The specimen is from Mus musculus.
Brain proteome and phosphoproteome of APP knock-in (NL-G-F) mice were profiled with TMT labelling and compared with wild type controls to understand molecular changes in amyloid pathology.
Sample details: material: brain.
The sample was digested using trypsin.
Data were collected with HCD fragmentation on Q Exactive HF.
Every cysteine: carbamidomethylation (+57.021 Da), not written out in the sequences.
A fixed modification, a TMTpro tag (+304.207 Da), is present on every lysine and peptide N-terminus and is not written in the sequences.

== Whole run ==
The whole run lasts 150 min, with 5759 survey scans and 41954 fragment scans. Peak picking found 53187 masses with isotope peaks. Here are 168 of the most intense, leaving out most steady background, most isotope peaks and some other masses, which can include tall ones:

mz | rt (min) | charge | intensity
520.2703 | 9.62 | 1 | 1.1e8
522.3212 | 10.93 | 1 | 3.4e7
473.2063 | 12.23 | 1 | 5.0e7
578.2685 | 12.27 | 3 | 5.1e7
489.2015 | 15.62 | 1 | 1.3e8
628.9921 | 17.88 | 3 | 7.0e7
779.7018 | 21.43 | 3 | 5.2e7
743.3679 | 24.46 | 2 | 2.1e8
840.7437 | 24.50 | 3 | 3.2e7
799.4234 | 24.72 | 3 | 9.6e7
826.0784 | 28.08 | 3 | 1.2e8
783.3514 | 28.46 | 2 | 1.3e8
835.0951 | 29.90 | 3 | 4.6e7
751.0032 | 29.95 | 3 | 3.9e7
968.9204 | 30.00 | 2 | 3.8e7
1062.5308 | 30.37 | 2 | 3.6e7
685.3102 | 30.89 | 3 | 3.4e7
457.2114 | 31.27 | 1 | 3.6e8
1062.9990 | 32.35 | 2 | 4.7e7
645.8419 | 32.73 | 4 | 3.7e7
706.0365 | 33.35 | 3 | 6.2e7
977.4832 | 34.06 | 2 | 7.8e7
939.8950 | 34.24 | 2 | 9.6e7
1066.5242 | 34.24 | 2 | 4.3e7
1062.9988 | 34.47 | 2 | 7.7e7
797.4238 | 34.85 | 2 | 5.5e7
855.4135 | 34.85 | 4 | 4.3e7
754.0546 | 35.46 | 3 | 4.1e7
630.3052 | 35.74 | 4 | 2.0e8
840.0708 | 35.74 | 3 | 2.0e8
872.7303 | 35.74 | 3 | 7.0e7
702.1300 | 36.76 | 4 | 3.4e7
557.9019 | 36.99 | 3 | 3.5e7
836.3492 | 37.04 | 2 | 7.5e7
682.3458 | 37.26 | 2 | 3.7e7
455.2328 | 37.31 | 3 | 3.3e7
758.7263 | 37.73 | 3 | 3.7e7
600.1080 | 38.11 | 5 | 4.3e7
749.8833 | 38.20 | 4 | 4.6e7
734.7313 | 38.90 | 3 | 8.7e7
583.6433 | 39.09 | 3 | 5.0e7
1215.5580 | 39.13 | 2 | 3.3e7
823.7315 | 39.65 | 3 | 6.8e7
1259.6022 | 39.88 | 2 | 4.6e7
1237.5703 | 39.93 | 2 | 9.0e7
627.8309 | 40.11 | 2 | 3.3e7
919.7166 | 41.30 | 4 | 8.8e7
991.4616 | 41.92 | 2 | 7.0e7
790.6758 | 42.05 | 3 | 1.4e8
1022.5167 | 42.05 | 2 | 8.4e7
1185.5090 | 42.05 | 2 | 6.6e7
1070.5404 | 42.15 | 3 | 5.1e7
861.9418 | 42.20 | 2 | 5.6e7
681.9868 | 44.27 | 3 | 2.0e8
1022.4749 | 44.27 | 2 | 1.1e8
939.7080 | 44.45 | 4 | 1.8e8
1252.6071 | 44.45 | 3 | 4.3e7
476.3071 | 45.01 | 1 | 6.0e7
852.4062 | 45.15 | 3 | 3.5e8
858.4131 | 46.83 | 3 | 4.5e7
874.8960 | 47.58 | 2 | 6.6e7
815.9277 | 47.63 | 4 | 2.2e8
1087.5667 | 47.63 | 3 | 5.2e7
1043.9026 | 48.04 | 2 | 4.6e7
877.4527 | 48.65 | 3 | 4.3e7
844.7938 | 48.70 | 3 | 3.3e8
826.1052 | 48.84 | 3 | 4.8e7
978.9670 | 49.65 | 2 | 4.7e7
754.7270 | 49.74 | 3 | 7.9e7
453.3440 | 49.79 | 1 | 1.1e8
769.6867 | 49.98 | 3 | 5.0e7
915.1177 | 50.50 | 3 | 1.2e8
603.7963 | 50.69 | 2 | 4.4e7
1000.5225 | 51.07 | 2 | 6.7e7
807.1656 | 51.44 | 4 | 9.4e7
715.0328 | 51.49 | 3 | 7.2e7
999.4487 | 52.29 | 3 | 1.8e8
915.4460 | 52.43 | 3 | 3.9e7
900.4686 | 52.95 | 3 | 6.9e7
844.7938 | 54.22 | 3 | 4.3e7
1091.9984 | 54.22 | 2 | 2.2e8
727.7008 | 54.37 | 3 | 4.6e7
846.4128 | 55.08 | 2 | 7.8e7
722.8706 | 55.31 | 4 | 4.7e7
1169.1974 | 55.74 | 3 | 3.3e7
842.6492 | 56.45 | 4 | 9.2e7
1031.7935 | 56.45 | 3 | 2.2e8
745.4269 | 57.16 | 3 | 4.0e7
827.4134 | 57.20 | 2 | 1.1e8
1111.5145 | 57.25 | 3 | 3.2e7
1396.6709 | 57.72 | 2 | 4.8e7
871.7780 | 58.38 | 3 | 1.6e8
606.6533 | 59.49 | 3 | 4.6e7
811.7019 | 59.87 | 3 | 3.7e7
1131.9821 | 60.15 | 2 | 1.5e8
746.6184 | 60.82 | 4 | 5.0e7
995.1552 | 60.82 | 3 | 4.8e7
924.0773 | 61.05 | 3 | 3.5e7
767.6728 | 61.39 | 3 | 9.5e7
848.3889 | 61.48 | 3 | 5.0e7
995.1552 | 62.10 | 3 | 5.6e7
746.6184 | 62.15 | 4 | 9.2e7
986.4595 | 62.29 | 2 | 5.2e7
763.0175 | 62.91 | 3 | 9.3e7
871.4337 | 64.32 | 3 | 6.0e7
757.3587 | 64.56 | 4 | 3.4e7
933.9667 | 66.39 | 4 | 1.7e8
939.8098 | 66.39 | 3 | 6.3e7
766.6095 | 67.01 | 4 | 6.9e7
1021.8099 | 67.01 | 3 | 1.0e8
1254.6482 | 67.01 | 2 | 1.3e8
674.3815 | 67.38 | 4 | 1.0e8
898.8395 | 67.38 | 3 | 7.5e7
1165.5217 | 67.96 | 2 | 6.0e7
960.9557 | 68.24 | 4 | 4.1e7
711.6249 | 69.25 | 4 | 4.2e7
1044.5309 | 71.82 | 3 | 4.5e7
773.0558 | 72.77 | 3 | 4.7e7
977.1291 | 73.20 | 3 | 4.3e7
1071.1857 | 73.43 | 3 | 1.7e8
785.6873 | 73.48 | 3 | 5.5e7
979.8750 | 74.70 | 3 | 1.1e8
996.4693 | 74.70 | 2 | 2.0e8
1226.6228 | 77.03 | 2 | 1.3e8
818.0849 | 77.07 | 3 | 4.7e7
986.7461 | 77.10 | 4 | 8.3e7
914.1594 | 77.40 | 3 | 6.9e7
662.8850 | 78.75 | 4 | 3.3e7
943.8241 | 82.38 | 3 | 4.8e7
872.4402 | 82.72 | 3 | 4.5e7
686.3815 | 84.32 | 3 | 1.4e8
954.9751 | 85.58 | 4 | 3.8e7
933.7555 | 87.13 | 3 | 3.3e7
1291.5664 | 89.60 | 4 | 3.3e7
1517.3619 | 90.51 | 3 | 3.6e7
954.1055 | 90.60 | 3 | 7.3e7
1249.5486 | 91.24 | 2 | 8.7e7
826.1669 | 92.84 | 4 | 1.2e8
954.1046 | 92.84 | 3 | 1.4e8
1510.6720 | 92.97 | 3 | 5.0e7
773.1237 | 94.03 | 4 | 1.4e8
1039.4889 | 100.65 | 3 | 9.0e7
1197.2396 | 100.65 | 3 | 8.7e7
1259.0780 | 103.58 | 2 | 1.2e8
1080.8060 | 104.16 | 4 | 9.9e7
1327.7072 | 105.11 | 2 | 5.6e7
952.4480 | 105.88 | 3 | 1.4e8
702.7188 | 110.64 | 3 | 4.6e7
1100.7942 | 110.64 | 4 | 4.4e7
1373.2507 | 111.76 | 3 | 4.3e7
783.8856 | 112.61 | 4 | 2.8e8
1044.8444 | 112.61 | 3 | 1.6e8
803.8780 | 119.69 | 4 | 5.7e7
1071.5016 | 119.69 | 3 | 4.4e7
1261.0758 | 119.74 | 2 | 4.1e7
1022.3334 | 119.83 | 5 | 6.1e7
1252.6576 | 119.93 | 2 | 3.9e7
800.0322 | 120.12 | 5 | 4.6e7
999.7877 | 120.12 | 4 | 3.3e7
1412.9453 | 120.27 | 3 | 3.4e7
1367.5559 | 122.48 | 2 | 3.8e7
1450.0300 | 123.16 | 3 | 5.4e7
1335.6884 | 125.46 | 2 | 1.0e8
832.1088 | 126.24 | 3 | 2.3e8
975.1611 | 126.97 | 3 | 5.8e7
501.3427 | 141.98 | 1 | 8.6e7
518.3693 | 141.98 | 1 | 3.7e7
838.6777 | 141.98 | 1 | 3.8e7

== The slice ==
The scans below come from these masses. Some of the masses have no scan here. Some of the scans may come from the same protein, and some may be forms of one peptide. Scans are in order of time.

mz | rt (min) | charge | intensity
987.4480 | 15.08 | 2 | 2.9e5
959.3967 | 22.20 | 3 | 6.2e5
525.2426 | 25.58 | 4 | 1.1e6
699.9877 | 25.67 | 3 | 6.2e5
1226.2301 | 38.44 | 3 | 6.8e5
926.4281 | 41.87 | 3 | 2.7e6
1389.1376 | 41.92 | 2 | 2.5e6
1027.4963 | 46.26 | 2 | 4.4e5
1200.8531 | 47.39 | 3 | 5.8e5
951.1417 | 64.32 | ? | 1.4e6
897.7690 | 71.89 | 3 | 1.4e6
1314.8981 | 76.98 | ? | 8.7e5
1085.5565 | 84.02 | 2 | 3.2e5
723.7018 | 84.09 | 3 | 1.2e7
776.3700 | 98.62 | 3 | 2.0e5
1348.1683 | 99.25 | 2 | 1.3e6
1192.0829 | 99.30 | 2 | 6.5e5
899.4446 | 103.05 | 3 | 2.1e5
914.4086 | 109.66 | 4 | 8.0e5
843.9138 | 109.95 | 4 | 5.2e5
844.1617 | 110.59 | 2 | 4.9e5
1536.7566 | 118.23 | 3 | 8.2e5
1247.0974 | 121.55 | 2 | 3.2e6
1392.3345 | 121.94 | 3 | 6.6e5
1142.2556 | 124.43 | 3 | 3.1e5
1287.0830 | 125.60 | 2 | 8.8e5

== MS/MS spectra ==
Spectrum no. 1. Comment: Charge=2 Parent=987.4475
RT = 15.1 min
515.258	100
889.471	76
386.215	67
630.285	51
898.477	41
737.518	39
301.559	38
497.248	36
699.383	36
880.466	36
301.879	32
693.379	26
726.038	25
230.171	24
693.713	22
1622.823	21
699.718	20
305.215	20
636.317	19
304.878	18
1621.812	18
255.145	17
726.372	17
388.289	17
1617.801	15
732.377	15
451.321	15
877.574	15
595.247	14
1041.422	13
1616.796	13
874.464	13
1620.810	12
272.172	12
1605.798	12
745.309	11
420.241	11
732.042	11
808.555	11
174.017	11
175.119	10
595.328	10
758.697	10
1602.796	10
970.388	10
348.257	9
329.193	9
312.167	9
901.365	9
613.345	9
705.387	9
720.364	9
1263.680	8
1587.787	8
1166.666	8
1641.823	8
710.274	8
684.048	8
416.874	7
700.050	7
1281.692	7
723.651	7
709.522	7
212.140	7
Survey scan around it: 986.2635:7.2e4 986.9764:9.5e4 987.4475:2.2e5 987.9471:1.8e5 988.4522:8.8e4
Fragment ions: 175.119: y1 | 272.172: y2 | 329.193: y3 | 386.215: y4 | 515.258: y5 | 630.285: y6 | 745.309: y7 | 737.518: b1 | 808.555: b2 | 255.145: y2-NH3 | 312.167: y3-NH3 | 497.248: y5-H2O | 901.365: y9-H3PO4 | 877.574: b3-H3PO4 | 709.522: a1 | 305.215: cleaved tag
Rank 1: KAS[Phospho]SS[Phospho]DDEGGPR (0.65); KAS[Phospho]S[Phospho]SDDEGGPR (0.30)
Same sequence; the site is what is uncertain.

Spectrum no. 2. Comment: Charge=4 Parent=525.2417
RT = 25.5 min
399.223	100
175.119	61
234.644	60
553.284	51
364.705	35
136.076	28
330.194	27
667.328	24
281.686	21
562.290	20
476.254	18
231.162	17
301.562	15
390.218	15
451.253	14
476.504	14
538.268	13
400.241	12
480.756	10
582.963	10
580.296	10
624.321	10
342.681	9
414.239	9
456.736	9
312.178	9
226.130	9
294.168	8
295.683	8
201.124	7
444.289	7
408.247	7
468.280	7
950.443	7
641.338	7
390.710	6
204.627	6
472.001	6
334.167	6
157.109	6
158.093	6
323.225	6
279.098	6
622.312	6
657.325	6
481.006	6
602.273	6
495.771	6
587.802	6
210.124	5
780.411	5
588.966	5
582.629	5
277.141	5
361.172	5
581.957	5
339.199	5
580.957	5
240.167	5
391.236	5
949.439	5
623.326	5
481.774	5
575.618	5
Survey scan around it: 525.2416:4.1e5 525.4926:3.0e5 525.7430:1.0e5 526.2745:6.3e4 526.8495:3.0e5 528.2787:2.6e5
Fragment ions: 175.119: y1 | 468.280: y3 | 234.644: y3^2 | 342.681: y5^2 | 399.223: y6^2 | 456.736: y7^2 | 538.268: y8^2 | 587.802: y9^2 | 231.162: b1^2 | 295.683: b2^2 | 157.109: y1-H2O | 158.093: y1-NH3 | 451.253: y3-NH3 | 226.130: y3-NH3^2 | 580.296: y4-NH3 | 667.328: y5-NH3 | 334.167: y5-NH3^2 | 780.411: y6-NH3 | 390.218: y6-H2O^2 | 390.710: y6-NH3^2 | 622.312: y10-H3PO4^2 | 330.194: b3-H3PO4^2 | 602.273: b7-H3PO4^2 | 201.124: int IS | 279.098: int YD | 294.168: int HR | 136.076: imm. Y
Rank 1: RES[Phospho]S[Phospho]VYDISEHRR (0.99)

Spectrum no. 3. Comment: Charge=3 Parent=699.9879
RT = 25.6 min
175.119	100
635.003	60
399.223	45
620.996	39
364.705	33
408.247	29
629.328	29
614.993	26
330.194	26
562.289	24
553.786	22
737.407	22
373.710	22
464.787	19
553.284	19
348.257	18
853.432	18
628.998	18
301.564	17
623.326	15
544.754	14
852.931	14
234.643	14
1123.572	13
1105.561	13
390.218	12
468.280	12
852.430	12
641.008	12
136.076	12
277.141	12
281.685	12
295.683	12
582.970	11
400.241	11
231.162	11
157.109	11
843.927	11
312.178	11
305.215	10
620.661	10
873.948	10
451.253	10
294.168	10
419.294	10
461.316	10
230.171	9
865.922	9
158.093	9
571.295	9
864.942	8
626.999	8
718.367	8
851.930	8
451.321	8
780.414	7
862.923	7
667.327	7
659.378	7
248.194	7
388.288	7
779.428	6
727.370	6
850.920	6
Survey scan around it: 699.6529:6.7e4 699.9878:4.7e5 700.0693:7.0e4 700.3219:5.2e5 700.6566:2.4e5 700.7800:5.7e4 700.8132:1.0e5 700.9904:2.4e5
Same neutral mass as scan 2, in a different charge state and at about the same time. A modification may sit on another residue here, which would move the fragments between the two sites. Shared peaks include that scan's b1^2, b2^2, y1, y3 and y3^2.
Fragment ions: 175.119: y1 | 468.280: y3 | 234.643: y3^2 | 461.316: b1 | 231.162: b1^2 | 295.683: b2^2 | 157.109: y1-H2O | 158.093: y1-NH3 | 451.253: y3-NH3 | 779.428: y6-H3PO4 | 390.218: y6-H3PO4^2 | 659.378: b3-H3PO4 | 330.194: b3-H3PO4^2 | 373.710: b4-H3PO4^2 | 544.754: b6-H2O^2 | 1123.572: b7-H3PO4 | 562.289: b7-H3PO4^2 | 667.327: precursor-H3PO4^3 | 136.076: imm. Y | 305.215: cleaved tag
Rank 1: RES[Phospho]SVYDIS[Phospho]EHRR (0.70); RES[Phospho]SVY[Phospho]DISEHRR (0.10); RESS[Phospho]VYDIS[Phospho]EHRR (0.10)
Same sequence; the site is what is uncertain.

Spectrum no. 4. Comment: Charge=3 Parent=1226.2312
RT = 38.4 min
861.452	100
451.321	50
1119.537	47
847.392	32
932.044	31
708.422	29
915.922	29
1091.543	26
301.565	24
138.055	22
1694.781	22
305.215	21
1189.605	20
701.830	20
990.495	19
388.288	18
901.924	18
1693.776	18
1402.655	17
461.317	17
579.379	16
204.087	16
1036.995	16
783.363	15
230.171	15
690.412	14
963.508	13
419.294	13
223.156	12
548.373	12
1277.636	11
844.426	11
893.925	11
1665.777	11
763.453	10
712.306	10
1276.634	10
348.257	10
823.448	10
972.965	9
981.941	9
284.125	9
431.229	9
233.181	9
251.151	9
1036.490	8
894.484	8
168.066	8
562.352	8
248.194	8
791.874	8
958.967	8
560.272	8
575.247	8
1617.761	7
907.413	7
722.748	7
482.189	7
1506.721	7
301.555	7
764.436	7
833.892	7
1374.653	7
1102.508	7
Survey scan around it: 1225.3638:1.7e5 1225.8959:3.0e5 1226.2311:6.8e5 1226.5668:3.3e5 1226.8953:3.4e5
Fragment ions: 451.321: y1 | 579.379: y2 | 708.422: y3 | 823.448: y4 | 894.484: y5 | 461.317: b1 | 861.452: b7 | 431.229: b7^2 | 990.495: b8 | 1119.537: b9 | 560.272: b9^2 | 1402.655: b12 | 701.830: b12^2 | 783.363: b13^2 | 1693.776: b14 | 847.392: b14^2 | 915.922: b15^2 | 1036.490: b17^2 | 562.352: y2-NH3 | 690.412: y3-H2O | 963.508: y6-H3PO4 | 1189.605: y8-H3PO4 | 1276.634: y9-H3PO4 | 1506.721: y11-H3PO4 | 844.426: b7-NH3 | 1102.508: b9-NH3 | 907.413: b15-NH3^2 | 1091.543: a9 | 1374.653: a12 | 1665.777: a14 | 223.156: int HI-CO | 251.151: int HI | 284.125: int EPG | 575.247: int PGEYQ | 712.306: int PGEYQH | 305.215: cleaved tag | 1036.995: b17^2 iso1 | 1277.636: y9-H3PO4 iso1 | 1694.781: b14 iso1
Rank 1: RGGGGGDEEPGEYQHIQTESPES[Phospho]ADEQK picked at isotope +1 (0.98)

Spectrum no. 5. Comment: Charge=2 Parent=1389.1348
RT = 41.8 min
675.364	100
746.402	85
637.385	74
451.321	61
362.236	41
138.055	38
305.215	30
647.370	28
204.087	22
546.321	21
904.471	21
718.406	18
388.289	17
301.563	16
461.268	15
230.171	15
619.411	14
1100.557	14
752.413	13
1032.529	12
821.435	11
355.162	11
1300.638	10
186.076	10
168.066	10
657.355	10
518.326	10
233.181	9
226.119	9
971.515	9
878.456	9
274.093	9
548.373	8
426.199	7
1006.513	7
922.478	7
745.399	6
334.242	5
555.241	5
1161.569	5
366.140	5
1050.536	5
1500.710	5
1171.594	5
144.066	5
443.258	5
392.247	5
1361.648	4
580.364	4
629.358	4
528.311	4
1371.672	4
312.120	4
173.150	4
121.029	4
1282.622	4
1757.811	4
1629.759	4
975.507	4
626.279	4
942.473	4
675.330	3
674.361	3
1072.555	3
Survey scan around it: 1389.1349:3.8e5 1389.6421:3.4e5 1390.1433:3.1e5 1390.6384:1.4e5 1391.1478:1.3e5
Fragment ions: 451.321: y1 | 580.364: y2 | 637.385: y3 | 752.413: y4 | 362.236: b1 | 546.321: b3 | 675.364: b4 | 746.402: b5 | 971.515: b7 | 1100.557: b8 | 1171.594: b9 | 1300.638: b10 | 1371.672: b11 | 1500.710: b12 | 1629.759: b13 | 1757.811: b15 | 821.435: y5-H3PO4 | 922.478: y6-H3PO4 | 1050.536: y8-H3PO4 | 528.311: b3-H2O | 657.355: b4-H2O | 1282.622: b10-H2O | 334.242: a1 | 518.326: a3 | 647.370: a4 | 718.406: a5 | 1072.555: a8 | 226.119: int PQ | 355.162: int PQE | 426.199: int EAPQ | 555.241: int PQEAE | 626.279: int PQEAEA | 305.215: cleaved tag
Rank 1: GPSEAPQEAEAEEGATS[Phospho]DGEK (0.90); GPSEAPQEAEAEEGAT[Phospho]SDGEK (0.05)
Same sequence; the site is what is uncertain.

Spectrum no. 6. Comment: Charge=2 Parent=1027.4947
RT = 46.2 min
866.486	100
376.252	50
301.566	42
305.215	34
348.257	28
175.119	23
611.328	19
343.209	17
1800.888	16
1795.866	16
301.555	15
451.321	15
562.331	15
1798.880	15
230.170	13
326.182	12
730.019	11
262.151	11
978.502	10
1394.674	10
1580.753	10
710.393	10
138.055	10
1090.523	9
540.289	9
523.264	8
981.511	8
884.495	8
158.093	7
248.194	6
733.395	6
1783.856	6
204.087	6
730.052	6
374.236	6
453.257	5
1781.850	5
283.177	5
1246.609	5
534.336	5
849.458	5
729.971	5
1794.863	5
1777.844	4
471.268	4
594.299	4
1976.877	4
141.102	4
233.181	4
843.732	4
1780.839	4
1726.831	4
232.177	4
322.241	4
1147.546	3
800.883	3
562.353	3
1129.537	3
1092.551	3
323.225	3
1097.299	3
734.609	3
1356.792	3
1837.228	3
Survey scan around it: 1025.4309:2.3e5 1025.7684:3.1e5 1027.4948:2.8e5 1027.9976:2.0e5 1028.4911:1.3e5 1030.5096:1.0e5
Fragment ions: 175.119: y1 | 343.209: y3 | 471.268: y4 | 376.252: b1 | 562.331: b2 | 733.395: b4 | 1090.523: b7 | 1147.546: b8 | 1246.609: b9 | 158.093: y1-NH3 | 326.182: y3-NH3 | 453.257: y4-H2O | 540.289: y5-H3PO4 | 611.328: y6-H3PO4 | 710.393: y7-H3PO4 | 866.486: y9-H3PO4 | 981.511: y10-H3PO4 | 1394.674: y14-H3PO4 | 1580.753: y15-H3PO4 | 1129.537: b8-H2O | 348.257: a1 | 534.336: a2 | 978.502: precursor-H3PO4^2 | 305.215: cleaved tag
Rank 1: AWGNNQDGVVAS[Phospho]QPAR (0.99)

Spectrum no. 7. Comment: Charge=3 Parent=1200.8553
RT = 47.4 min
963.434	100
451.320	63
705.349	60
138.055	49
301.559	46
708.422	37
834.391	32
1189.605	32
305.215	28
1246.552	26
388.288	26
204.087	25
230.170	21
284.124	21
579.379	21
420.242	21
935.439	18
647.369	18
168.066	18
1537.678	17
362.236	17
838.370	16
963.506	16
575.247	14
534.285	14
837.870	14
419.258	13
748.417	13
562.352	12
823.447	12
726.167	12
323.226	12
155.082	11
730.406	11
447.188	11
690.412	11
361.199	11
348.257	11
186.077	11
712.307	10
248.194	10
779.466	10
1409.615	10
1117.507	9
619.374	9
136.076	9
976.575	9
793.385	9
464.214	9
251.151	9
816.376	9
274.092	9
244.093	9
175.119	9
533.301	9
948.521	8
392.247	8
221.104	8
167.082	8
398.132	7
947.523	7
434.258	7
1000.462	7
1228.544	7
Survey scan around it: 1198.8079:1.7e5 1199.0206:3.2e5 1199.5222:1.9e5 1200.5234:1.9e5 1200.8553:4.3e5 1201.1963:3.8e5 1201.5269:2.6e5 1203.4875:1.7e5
Fragment ions: 451.320: y1 | 579.379: y2 | 708.422: y3 | 823.447: y4 | 362.236: b1 | 419.258: b2 | 533.301: b4 | 705.349: b6 | 834.391: b7 | 963.434: b8 | 1117.507: b10 | 1246.552: b11 | 1409.615: b12 | 1537.678: b13 | 837.870: b14^2 | 562.352: y2-NH3 | 690.412: y3-H2O | 963.506: y6-H3PO4 | 1189.605: y8-H3PO4 | 816.376: b7-H2O | 1228.544: b11-H2O | 935.439: a8 | 155.082: int PG | 251.151: int HI | 284.124: int EPG | 447.188: int PGEY | 575.247: int PGEYQ | 712.307: int PGEYQH | 136.076: imm. Y | 305.215: cleaved tag | 838.370: b14^2 iso1
Rank 1: GGGGGDEEPGEYQHIQTES[Phospho]PES[Phospho]ADEQK picked at isotope +1 (0.80); GGGGGDEEPGEYQHIQT[Phospho]ESPES[Phospho]ADEQK picked at isotope +1 (0.15)
Same sequence; the site is what is uncertain.

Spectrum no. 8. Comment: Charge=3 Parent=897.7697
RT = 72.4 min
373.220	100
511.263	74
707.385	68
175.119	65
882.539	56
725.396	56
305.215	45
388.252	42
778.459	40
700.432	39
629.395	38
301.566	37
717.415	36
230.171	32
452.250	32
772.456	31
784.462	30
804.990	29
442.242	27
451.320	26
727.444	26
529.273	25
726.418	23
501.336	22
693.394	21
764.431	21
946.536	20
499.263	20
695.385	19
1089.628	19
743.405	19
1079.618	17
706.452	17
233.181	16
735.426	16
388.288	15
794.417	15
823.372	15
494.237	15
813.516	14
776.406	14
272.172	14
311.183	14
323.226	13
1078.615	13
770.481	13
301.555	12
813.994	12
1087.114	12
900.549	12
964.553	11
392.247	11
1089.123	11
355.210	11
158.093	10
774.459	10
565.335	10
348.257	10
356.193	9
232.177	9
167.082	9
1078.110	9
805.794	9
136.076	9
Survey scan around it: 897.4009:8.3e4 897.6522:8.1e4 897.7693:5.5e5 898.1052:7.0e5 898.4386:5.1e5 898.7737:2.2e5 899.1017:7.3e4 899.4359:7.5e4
Fragment ions: 175.119: y1 | 373.220: y3 | 823.372: y7 | 452.250: b1 | 565.335: b2 | 693.394: b3 | 764.431: b4 | 158.093: y1-NH3 | 355.210: y3-H2O | 356.193: y3-NH3 | 442.242: y4-H3PO4 | 529.273: y5-H3PO4 | 725.396: y7-H3PO4 | 501.336: b2-CH4SO | 629.395: b3-CH4SO | 700.432: b4-CH4SO | 813.516: b5-CH4SO | 946.536: b6-H3PO4 | 305.215: cleaved tag
Rank 1: M[Oxidation]LQALS[Phospho]PKQS[Phospho]PVSS[Phospho]PTR (0.95)

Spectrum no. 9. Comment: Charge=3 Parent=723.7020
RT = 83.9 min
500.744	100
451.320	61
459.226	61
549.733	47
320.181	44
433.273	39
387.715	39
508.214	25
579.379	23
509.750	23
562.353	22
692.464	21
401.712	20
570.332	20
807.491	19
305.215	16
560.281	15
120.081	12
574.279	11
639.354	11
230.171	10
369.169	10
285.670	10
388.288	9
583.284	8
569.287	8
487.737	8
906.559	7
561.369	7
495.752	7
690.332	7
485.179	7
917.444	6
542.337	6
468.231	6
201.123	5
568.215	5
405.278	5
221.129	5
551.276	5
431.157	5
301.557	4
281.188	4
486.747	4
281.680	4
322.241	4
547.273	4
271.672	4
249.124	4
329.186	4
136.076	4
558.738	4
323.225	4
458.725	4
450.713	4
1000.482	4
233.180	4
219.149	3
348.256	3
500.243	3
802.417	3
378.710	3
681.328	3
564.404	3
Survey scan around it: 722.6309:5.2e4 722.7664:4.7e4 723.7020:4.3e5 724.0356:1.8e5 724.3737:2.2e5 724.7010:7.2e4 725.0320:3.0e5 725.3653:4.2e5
Fragment ions: 451.320: y1 | 579.379: y2 | 692.464: y3 | 807.491: y4 | 906.559: y5 | 433.273: b1 | 570.332: b2 | 285.670: b2^2 | 369.169: b3^2 | 508.214: b5^2 | 558.738: b6^2 | 561.369: y2-H2O | 562.353: y2-NH3 | 281.680: y2-NH3^2 | 639.354: b3-H3PO4 | 320.181: b3-H3PO4^2 | 802.417: b4-H3PO4 | 401.712: b4-H3PO4^2 | 917.444: b5-H3PO4 | 459.226: b5-H3PO4^2 | 509.750: b6-H3PO4^2 | 549.733: b6-H2O^2 | 583.284: b7-H3PO4^2 | 690.332: b9-H3PO4^2 | 405.278: a1 | 542.337: a2 | 221.129: int TF-CO | 249.124: int TF | 120.081: imm. F | 136.076: imm. Y | 305.215: cleaved tag
Rank 1: QHS[Phospho]YDTFVDLQK (0.99)

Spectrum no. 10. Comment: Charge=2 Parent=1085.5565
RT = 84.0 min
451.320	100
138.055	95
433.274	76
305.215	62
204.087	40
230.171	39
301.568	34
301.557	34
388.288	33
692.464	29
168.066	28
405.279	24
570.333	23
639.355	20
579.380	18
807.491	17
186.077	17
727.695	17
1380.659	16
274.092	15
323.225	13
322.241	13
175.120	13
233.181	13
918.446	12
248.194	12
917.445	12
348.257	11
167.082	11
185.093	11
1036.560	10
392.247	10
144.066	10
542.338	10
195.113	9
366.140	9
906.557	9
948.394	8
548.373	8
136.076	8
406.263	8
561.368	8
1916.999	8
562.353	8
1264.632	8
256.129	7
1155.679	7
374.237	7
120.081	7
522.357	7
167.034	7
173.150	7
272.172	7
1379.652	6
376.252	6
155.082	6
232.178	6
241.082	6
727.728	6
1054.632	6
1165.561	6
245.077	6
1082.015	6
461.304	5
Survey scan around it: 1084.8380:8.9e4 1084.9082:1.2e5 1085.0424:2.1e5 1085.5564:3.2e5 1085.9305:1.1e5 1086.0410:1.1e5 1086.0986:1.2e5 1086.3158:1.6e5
Fragment ions: 451.320: y1 | 579.380: y2 | 692.464: y3 | 807.491: y4 | 906.557: y5 | 433.274: b1 | 570.333: b2 | 561.368: y2-H2O | 562.353: y2-NH3 | 639.355: b3-H3PO4 | 917.445: b5-H3PO4 | 1165.561: b7-H3PO4 | 1264.632: b8-H3PO4 | 1379.652: b9-H3PO4 | 405.279: a1 | 542.338: a2 | 120.081: imm. F | 136.076: imm. Y | 305.215: cleaved tag | 918.446: b5-H3PO4 iso1 | 1380.659: b9-H3PO4 iso1
Rank 1: QHS[Phospho]YDTFVDLQK picked at isotope +1 (0.95)

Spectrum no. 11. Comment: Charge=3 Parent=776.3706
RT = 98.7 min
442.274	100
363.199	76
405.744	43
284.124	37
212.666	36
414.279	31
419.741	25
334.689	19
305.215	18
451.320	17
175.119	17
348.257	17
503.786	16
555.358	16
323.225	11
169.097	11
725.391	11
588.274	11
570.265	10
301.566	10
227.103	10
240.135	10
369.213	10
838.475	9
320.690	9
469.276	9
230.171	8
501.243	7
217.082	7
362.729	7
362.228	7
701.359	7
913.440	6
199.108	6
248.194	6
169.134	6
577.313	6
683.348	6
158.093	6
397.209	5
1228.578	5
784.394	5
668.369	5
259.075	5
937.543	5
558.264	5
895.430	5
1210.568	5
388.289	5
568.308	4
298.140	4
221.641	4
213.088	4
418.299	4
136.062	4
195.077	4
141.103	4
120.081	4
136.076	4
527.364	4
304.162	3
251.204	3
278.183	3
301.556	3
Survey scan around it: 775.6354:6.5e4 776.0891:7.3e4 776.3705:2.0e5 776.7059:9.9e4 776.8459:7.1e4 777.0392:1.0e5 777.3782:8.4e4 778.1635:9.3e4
Fragment ions: 175.119: y1 | 304.162: y2 | 442.274: b1 | 221.641: b1^2 | 668.369: b3 | 334.689: b3^2 | 725.391: b4 | 363.199: b4^2 | 838.475: b5 | 419.741: b5^2 | 937.543: b6 | 469.276: b6^2 | 577.313: b8^2 | 158.093: y1-NH3 | 501.243: y4-H3PO4 | 588.274: y5-H3PO4 | 701.359: y6-H3PO4 | 503.786: b7-H2O^2 | 568.308: b8-H2O^2 | 414.279: a1 | 199.108: int PE-CO | 217.082: int SE | 227.103: int PE | 284.124: int PEG | 397.209: int PEGI | 305.215: cleaved tag
Rank 1: HPEGIVSEVEM[Oxidation]LSS[Phospho]QER (0.80); HPEGIVSEVEM[Oxidation]LS[Phospho]SQER (0.15); HPEGIVS[Phospho]EVEM[Oxidation]LSSQER (0.05)
Same sequence; the site is what is uncertain.

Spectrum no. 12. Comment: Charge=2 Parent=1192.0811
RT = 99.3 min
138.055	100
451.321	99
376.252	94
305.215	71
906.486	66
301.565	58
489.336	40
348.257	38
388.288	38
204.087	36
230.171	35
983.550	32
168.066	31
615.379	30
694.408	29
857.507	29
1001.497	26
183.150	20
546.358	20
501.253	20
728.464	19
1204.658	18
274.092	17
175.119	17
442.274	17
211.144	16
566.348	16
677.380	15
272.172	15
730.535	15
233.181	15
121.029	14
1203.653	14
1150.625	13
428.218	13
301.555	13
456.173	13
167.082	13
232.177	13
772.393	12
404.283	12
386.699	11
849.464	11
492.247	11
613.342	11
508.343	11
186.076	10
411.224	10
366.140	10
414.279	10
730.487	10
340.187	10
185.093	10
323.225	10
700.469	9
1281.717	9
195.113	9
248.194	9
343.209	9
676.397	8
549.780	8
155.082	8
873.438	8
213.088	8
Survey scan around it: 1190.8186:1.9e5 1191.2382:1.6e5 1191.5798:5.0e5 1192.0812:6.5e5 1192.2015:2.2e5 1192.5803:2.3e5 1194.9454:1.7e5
Fragment ions: 451.321: y1 | 566.348: y2 | 694.408: y3 | 906.486: y5 | 1203.653: y8 | 376.252: b1 | 489.336: b2 | 546.358: b3 | 676.397: y3-H2O | 677.380: y3-NH3 | 615.379: b4-H3PO4 | 728.464: b5-H3PO4 | 857.507: b6-H3PO4 | 348.257: a1 | 456.173: int PDQD | 305.215: cleaved tag | 1204.658: y8 iso1
Rank 1: ALGS[Phospho]LEGS[Phospho]PSLPDQDK picked at isotope +1 (0.90)

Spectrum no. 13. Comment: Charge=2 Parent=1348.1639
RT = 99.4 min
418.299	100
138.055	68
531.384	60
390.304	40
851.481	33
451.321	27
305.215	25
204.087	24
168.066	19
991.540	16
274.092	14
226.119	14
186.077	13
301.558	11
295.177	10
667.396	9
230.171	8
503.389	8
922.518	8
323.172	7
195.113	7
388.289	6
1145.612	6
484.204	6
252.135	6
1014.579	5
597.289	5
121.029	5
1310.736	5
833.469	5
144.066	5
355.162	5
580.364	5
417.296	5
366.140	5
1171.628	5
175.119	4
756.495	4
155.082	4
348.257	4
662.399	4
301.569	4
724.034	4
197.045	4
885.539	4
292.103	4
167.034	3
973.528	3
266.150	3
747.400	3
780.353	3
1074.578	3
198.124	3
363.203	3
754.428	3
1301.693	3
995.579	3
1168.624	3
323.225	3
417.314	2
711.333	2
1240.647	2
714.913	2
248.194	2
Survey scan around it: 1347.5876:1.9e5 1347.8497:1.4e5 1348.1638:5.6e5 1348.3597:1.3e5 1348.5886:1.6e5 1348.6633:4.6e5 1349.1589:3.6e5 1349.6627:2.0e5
Fragment ions: 451.321: y1 | 580.364: y2 | 667.396: y3 | 754.428: y4 | 851.481: y5 | 922.518: y6 | 418.299: b1 | 531.384: b2 | 756.495: b4 | 885.539: b5 | 1014.579: b6 | 833.469: y5-H2O | 991.540: y7-H3PO4 | 1310.736: b9-H3PO4 | 390.304: a1 | 503.389: a2 | 198.124: int PQ-CO | 226.119: int PQ | 355.162: int PQE | 484.204: int PQEE | 597.289: int PQEEL | 711.333: int PQEELN | 305.215: cleaved tag
Rank 1: IIPQEELNS[Phospho]PTS[Phospho]APSSEK (0.90)

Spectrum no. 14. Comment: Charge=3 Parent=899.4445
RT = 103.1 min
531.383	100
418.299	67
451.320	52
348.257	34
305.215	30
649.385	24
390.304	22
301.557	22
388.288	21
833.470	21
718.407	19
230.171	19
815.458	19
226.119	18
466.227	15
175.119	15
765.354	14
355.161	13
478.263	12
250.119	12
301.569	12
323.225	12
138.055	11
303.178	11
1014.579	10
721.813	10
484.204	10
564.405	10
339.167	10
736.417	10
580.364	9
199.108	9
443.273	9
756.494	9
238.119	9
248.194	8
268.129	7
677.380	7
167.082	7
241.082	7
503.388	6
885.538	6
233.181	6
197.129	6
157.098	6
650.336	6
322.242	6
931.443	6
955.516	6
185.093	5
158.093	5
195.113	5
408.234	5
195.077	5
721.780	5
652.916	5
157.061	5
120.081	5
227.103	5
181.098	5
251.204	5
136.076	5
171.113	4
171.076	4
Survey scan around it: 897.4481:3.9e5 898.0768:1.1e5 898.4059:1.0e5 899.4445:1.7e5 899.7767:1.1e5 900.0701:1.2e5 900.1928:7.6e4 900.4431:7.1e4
Fragment ions: 451.320: y1 | 580.364: y2 | 931.443: y5 | 466.227: y5^2 | 418.299: b1 | 531.383: b2 | 756.494: b4 | 885.538: b5 | 1014.579: b6 | 649.385: y3-H3PO4 | 736.417: y4-H3PO4 | 833.470: y5-H3PO4 | 390.304: a1 | 503.388: a2 | 157.098: int PS-CO | 167.082: int PS-H2O | 171.113: int PT-CO | 181.098: int PT-H2O | 185.093: int PS | 199.108: int PT | 226.119: int PQ | 355.161: int PQE | 484.204: int PQEE | 305.215: cleaved tag
Rank 1: IIPQEELNS[Phospho]PTSAPSS[Phospho]EK picked at isotope +1 (0.55); IIPQEELNSPTS[Phospho]APSS[Phospho]EK picked at isotope +1 (0.15); IIPQEELNSPT[Phospho]SAPSS[Phospho]EK picked at isotope +1 (0.10); IIPQEELNS[Phospho]PTSAPS[Phospho]SEK picked at isotope +1 (0.05)
Same sequence; the site is what is uncertain.

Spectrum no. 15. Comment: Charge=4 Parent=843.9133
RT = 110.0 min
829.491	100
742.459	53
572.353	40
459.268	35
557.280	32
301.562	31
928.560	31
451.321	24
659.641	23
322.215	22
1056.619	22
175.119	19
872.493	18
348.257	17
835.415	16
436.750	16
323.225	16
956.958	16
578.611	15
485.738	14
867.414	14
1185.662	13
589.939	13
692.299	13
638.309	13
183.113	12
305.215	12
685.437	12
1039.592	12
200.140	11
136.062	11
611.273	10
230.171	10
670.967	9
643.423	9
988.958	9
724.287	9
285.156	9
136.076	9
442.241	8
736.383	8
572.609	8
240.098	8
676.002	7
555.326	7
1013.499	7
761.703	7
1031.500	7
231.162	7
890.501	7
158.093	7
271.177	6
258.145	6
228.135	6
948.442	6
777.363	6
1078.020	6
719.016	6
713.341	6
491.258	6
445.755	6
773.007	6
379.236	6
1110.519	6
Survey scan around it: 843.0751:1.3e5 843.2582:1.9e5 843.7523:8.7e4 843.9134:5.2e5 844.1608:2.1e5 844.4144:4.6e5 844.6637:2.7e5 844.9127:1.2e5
Fragment ions: 175.119: y1 | 459.268: y4 | 572.353: y5 | 685.437: y6 | 742.459: y7 | 829.491: y8 | 928.560: y9 | 1056.619: y10 | 1185.662: y11 | 231.162: b1^2 | 485.738: b5^2 | 611.273: b12^3 | 692.299: b14^3 | 773.007: b16^3 | 158.093: y1-NH3 | 271.177: y2-NH3 | 442.241: y4-NH3 | 555.326: y5-NH3 | 1039.592: y10-NH3 | 643.423: b3-H3PO4 | 322.215: b3-H3PO4^2 | 379.236: b4-H3PO4^2 | 872.493: b5-H3PO4 | 436.750: b5-H3PO4^2 | 736.383: b10-H3PO4^2 | 867.414: b12-H3PO4^2 | 988.958: b14-H3PO4^2 | 200.140: int NL-CO | 228.135: int NL | 258.145: int SGI | 285.156: int IGN | 305.215: cleaved tag
Rank 1: RVT[Phospho]NDARENEM[Oxidation]DENLEQVSGIIGNLR (0.99)

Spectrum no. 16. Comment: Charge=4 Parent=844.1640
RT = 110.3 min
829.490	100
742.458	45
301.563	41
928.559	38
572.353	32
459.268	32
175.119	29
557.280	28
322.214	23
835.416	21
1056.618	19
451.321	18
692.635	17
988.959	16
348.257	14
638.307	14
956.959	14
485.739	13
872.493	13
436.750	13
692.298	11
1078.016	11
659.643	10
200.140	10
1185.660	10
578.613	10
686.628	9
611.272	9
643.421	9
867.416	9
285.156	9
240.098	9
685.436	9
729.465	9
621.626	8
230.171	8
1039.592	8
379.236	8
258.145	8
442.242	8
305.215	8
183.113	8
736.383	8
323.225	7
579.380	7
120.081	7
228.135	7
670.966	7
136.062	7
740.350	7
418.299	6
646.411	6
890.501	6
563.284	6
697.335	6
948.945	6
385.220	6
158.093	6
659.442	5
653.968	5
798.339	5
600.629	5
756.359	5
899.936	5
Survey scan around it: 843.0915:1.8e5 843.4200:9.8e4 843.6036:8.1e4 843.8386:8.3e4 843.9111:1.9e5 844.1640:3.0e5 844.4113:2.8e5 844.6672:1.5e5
Fragment ions: 175.119: y1 | 459.268: y4 | 572.353: y5 | 685.436: y6 | 742.458: y7 | 829.490: y8 | 928.559: y9 | 1056.618: y10 | 1185.660: y11 | 485.739: b5^2 | 611.272: b12^3 | 692.298: b14^3 | 158.093: y1-NH3 | 385.220: y3-NH3 | 442.242: y4-NH3 | 1039.592: y10-NH3 | 643.421: b3-H3PO4 | 322.214: b3-H3PO4^2 | 379.236: b4-H3PO4^2 | 872.493: b5-H3PO4 | 436.750: b5-H3PO4^2 | 736.383: b10-H3PO4^2 | 867.416: b12-H3PO4^2 | 988.959: b14-H3PO4^2 | 200.140: int NL-CO | 228.135: int NL | 258.145: int SGI | 285.156: int IGN | 305.215: cleaved tag | 692.635: b14^3 iso1
Rank 1: RVT[Phospho]NDARENEM[Oxidation]DENLEQVSGIIGNLR picked at isotope +1 (0.99)

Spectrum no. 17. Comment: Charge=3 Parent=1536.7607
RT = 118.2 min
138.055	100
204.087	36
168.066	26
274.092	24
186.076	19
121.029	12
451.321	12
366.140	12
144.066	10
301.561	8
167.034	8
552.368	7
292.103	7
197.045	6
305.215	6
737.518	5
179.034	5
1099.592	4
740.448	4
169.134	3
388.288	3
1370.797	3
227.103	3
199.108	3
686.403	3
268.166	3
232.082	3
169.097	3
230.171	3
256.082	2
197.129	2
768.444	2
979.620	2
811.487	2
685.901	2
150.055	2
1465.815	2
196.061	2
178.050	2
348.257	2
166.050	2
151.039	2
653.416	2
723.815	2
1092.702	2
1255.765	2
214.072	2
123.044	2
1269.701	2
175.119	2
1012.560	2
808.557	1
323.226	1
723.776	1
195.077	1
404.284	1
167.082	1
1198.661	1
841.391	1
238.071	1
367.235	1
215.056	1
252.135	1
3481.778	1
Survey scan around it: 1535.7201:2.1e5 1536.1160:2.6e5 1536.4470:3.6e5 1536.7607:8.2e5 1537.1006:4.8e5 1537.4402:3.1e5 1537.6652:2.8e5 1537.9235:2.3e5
Fragment ions: 451.321: y1 | 552.368: y2 | 653.416: y3 | 740.448: y4 | 811.487: y5 | 1012.560: y7 | 1099.592: y8 | 1198.661: y9 | 1269.701: y10 | 1465.815: y12 | 737.518: b1 | 808.557: b2 | 979.620: b4 | 1092.702: b5 | 1255.765: b6 | 1370.797: b7 | 685.901: b7^2 | 305.215: cleaved tag | 686.403: b7^2 iso1
Rank 1: KAGNLYDIS[Phospho]EDN[Deamidated]S[Phospho]LQELDQPAAPVAVSSNASTTK picked at isotope +1 (0.40); KAGNLYDIS[Phospho]EDNS[Phospho]LQELDQPAAPVAVSSNASTTK picked at isotope +2 (0.15); KAGNLYDIS[Phospho]EDNS[Phospho]LQELDQ[Deamidated]PAAPVAVSSNASTTK picked at isotope +1 (0.15); KAGNLYDIS[Phospho]EDNS[Phospho]LQ[Deamidated]ELDQPAAPVAVSSNASTTK picked at isotope +1 (0.15)
Either deamidation, or the instrument picked a heavier isotope.

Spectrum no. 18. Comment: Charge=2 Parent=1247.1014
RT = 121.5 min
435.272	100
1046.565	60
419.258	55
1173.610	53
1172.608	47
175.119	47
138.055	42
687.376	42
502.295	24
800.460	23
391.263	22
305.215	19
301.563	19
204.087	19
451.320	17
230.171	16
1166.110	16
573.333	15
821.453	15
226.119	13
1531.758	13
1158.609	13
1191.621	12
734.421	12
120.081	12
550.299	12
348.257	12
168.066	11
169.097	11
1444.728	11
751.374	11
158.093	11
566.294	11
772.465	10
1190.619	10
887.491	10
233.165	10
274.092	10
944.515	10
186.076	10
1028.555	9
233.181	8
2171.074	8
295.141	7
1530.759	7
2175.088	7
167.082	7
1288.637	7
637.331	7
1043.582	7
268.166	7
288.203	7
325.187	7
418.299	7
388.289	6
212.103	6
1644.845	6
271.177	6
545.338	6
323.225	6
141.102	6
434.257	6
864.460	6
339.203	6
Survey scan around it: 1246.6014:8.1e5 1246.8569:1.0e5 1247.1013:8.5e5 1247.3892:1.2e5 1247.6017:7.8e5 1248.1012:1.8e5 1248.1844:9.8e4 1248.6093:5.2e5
Fragment ions: 175.119: y1 | 288.203: y2 | 435.272: y3 | 550.299: y4 | 734.421: y6 | 821.453: y7 | 1046.565: y9 | 1190.619: y11 | 419.258: b1 | 566.294: b2 | 637.331: b3 | 751.374: b4 | 864.460: b5 | 158.093: y1-NH3 | 271.177: y2-NH3 | 1028.555: y9-H2O | 1172.608: y11-H2O | 1530.759: y15-H3PO4 | 502.295: b2-CH4SO | 573.333: b3-CH4SO | 687.376: b4-CH4SO | 800.460: b5-CH4SO | 391.263: a1 | 226.119: int PQ | 120.081: imm. F | 305.215: cleaved tag | 1173.610: y11-H2O iso1 | 1191.621: y11 iso1 | 1531.758: y15-H3PO4 iso1
Rank 1: NM[Oxidation]ANLS[Phospho]GVN[Deamidated]GSPQSALDFIR picked at isotope +1 (0.90)

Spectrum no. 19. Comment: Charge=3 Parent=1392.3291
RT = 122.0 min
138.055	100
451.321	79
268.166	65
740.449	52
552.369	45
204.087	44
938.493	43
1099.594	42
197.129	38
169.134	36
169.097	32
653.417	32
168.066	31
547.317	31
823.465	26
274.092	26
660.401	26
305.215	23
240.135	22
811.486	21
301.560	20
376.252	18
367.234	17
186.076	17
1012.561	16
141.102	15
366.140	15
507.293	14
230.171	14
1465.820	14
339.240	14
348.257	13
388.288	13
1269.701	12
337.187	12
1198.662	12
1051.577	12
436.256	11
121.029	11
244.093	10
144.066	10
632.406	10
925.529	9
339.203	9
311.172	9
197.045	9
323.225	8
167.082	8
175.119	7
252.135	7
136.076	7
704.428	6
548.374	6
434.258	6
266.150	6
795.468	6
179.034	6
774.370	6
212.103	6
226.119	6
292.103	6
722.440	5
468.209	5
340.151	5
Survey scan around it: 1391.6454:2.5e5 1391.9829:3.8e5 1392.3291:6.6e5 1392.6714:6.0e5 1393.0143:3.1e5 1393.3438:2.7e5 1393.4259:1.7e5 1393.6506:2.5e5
Fragment ions: 451.321: y1 | 552.369: y2 | 653.417: y3 | 740.449: y4 | 811.486: y5 | 925.529: y6 | 1012.561: y7 | 1099.594: y8 | 1198.662: y9 | 1269.701: y10 | 1465.820: y12 | 376.252: b1 | 547.317: b3 | 660.401: b4 | 823.465: b5 | 938.493: b6 | 1051.577: b7 | 722.440: y4-H2O | 348.257: a1 | 632.406: a4 | 795.468: a5 | 141.102: int PA-CO | 169.097: int PA | 169.134: int PV-CO | 197.129: int PV | 226.119: int QP | 240.135: int PAA | 244.093: int DQ | 268.166: int APV | 337.187: int PAAP | 339.203: int AAPV | 367.234: int PVAV | 436.256: int PAAPV | 507.293: int PAAPVA | 136.076: imm. Y | 305.215: cleaved tag
Rank 1: AGNLYDIS[Phospho]EDNS[Phospho]LQELDQPAAPVAVSSNASTTK picked at isotope +1 (0.45); AGNLYDIS[Phospho]EDN[Deamidated]S[Phospho]LQELDQPAAPVAVSSNASTTK (0.40); AGNLYDIS[Phospho]EDNS[Phospho]LQ[Deamidated]ELDQPAAPVAVSSNASTTK (0.10); AGNLYDIS[Phospho]EDNS[Phospho]LQELDQ[Deamidated]PAAPVAVSSNASTTK (0.05)
Either deamidation, or the instrument picked a heavier isotope.

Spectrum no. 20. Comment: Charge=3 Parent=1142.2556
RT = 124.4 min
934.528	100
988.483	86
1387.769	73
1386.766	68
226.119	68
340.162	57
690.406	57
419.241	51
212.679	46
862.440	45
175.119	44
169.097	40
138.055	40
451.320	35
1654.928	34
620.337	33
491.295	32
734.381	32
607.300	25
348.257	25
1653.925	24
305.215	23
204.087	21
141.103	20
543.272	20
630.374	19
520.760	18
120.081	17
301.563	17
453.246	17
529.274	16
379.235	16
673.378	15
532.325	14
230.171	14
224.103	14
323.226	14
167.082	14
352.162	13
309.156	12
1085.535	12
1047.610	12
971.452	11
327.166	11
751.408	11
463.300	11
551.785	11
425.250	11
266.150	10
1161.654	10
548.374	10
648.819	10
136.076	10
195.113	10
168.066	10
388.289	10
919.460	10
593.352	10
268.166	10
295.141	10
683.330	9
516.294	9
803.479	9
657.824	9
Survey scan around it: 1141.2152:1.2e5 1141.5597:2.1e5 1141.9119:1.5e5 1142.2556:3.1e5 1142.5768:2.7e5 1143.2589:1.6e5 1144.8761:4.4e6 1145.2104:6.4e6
Fragment ions: 175.119: y1 | 593.352: y5 | 690.406: y6 | 419.241: y7^2 | 934.528: y8 | 1047.610: y9 | 1161.654: y10 | 1386.766: y12 | 1653.925: y15 | 491.295: b1 | 620.337: b2 | 734.381: b3 | 862.440: b4 | 919.460: b5 | 673.378: y6-NH3 | 988.483: b6-H3PO4 | 1085.535: b7-H3PO4 | 463.300: a1 | 141.103: int AP-CO | 169.097: int AP | 195.113: int PP | 226.119: int PQ | 266.150: int PPA | 268.166: int PAV | 309.156: int PQT-H2O | 327.166: int PQT | 340.162: int PQN | 379.235: int PPAL | 453.246: int PQNL | 516.294: int PPALH | 120.081: imm. F | 305.215: cleaved tag | 1387.769: y12 iso1 | 1654.928: y15 iso1
Rank 1: WENQGS[Phospho]PQTSLSAPAVPQNLPFPPALHR picked at isotope +1 (0.90)

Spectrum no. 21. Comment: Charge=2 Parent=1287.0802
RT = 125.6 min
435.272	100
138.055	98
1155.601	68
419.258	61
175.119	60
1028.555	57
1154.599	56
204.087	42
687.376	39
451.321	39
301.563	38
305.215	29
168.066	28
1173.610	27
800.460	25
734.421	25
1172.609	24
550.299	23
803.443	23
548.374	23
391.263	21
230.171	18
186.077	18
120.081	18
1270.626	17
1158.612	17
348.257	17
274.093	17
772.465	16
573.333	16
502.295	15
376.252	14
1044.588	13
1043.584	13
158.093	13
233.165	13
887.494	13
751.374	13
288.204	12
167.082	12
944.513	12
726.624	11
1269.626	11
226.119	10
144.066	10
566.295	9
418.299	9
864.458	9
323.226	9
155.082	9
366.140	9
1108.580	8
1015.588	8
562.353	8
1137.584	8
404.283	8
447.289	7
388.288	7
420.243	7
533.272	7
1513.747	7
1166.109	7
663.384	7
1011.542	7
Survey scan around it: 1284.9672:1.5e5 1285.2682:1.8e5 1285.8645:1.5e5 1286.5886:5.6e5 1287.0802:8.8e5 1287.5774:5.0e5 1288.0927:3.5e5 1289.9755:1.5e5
Fragment ions: 175.119: y1 | 288.204: y2 | 435.272: y3 | 550.299: y4 | 663.384: y5 | 734.421: y6 | 419.258: b1 | 566.295: b2 | 751.374: b4 | 864.458: b5 | 158.093: y1-NH3 | 533.272: y4-NH3 | 803.443: y7-H3PO4 | 1028.555: y9-H3PO4 | 502.295: b2-CH4SO | 573.333: b3-CH4SO | 687.376: b4-CH4SO | 800.460: b5-CH4SO | 887.494: b6-CH4SO | 944.513: b7-CH4SO | 1043.584: b8-CH4SO | 1158.612: b9-CH4SO | 391.263: a1 | 120.081: imm. F | 305.215: cleaved tag | 1044.588: b8-CH4SO iso1
Rank 1: NM[Oxidation]ANLSGVN[Deamidated]GS[Phospho]PQS[Phospho]ALDFIR picked at isotope +1 (0.45); NM[Oxidation]ANLS[Phospho]GVNGSPQS[Phospho]ALDFIR picked at isotope +2 (0.40)

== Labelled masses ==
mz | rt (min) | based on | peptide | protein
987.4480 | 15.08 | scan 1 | KAS[Phospho]SS[Phospho]DDEGGPR (site uncertain) | Akap12
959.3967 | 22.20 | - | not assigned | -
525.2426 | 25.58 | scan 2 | RES[Phospho]S[Phospho]VYDISEHRR | Grin2b
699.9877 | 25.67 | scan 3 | RES[Phospho]SVYDIS[Phospho]EHRR (site uncertain) | Grin2b
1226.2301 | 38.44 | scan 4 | RGGGGGDEEPGEYQHIQTESPES[Phospho]ADEQK picked at isotope +1 | Akap12
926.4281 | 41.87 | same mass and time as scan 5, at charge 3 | GPSEAPQEAEAEEGATS[Phospho]DGEK (site uncertain) | Akap12
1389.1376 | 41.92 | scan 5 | GPSEAPQEAEAEEGATS[Phospho]DGEK (site uncertain) | Akap12
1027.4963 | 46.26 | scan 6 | AWGNNQDGVVAS[Phospho]QPAR | Snap25
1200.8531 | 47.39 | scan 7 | GGGGGDEEPGEYQHIQTES[Phospho]PES[Phospho]ADEQK picked at isotope +1 (site uncertain) | Akap12
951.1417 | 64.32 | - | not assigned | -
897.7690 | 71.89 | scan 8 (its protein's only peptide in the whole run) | M[Oxidation]LQALS[Phospho]PKQS[Phospho]PVSS[Phospho]PTR | Pcyt1b (rests on one peptide)
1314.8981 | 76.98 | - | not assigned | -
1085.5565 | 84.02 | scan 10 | QHS[Phospho]YDTFVDLQK picked at isotope +1 | Grin2b
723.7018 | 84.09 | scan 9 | QHS[Phospho]YDTFVDLQK | Grin2b
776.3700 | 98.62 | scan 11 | HPEGIVSEVEM[Oxidation]LSS[Phospho]QER (site uncertain) | Akap12
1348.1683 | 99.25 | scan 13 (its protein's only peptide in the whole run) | IIPQEELNS[Phospho]PTS[Phospho]APSSEK | Magi2 (rests on one peptide)
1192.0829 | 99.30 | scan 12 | ALGS[Phospho]LEGS[Phospho]PSLPDQDK picked at isotope +1 | Akap12
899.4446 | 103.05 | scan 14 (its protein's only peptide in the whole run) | IIPQEELNS[Phospho]PTSAPSS[Phospho]EK picked at isotope +1 (site uncertain) | Magi2 (rests on one peptide)
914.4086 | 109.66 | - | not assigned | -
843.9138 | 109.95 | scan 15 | RVT[Phospho]NDARENEM[Oxidation]DENLEQVSGIIGNLR | Snap25
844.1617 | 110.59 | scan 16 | RVT[Phospho]NDARENEM[Oxidation]DENLEQVSGIIGNLR picked at isotope +1 | Snap25
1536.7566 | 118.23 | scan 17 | KAGNLYDIS[Phospho]EDN[Deamidated]S[Phospho]LQELDQPAAPVAVSSNASTTK picked at isotope +1 (uncertain) | Grin2b
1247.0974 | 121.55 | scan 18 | NM[Oxidation]ANLS[Phospho]GVN[Deamidated]GSPQSALDFIR picked at isotope +1 | Grin2b
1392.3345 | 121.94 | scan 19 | AGNLYDIS[Phospho]EDNS[Phospho]LQELDQPAAPVAVSSNASTTK picked at isotope +1 (uncertain) | Grin2b
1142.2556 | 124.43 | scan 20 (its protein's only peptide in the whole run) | WENQGS[Phospho]PQTSLSAPAVPQNLPFPPALHR picked at isotope +1 | Magi2 (rests on one peptide)
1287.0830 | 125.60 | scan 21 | NM[Oxidation]ANLSGVN[Deamidated]GS[Phospho]PQS[Phospho]ALDFIR picked at isotope +1 (modification uncertain) | Grin2b

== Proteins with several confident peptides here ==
- Scans 1, 4, 5, 7, 11 and 12: 6 peptides of A-kinase anchor protein 12 (Akap12, Q9WTQ5). These scans cover residues 476-492, 521-548, 568-588, 680-691 and 1348-1363 of its 1684 residues.
- Scans 2, 3, 9, 10, 17, 18, 19 and 21: 5 peptides of Glutamate receptor ionotropic, NMDA 2B (Grin2b, Q01097). These scans cover residues 907-939, 1247-1280 and 1301-1312 of its 1482 residues.
- Scans 6, 15 and 16: 2 peptides of Synaptosomal-associated protein 25 (Snap25, P60879). These scans cover residues 104-119 and 136-161 of its 206 residues.
- Scans 13, 14 and 20: 2 peptides of Membrane-associated guanylate kinase, WW and PDZ domain-containing protein 2 (Magi2, Q9WVQ1). These scans cover residues 697-724 and 1005-1022 of its 1275 residues.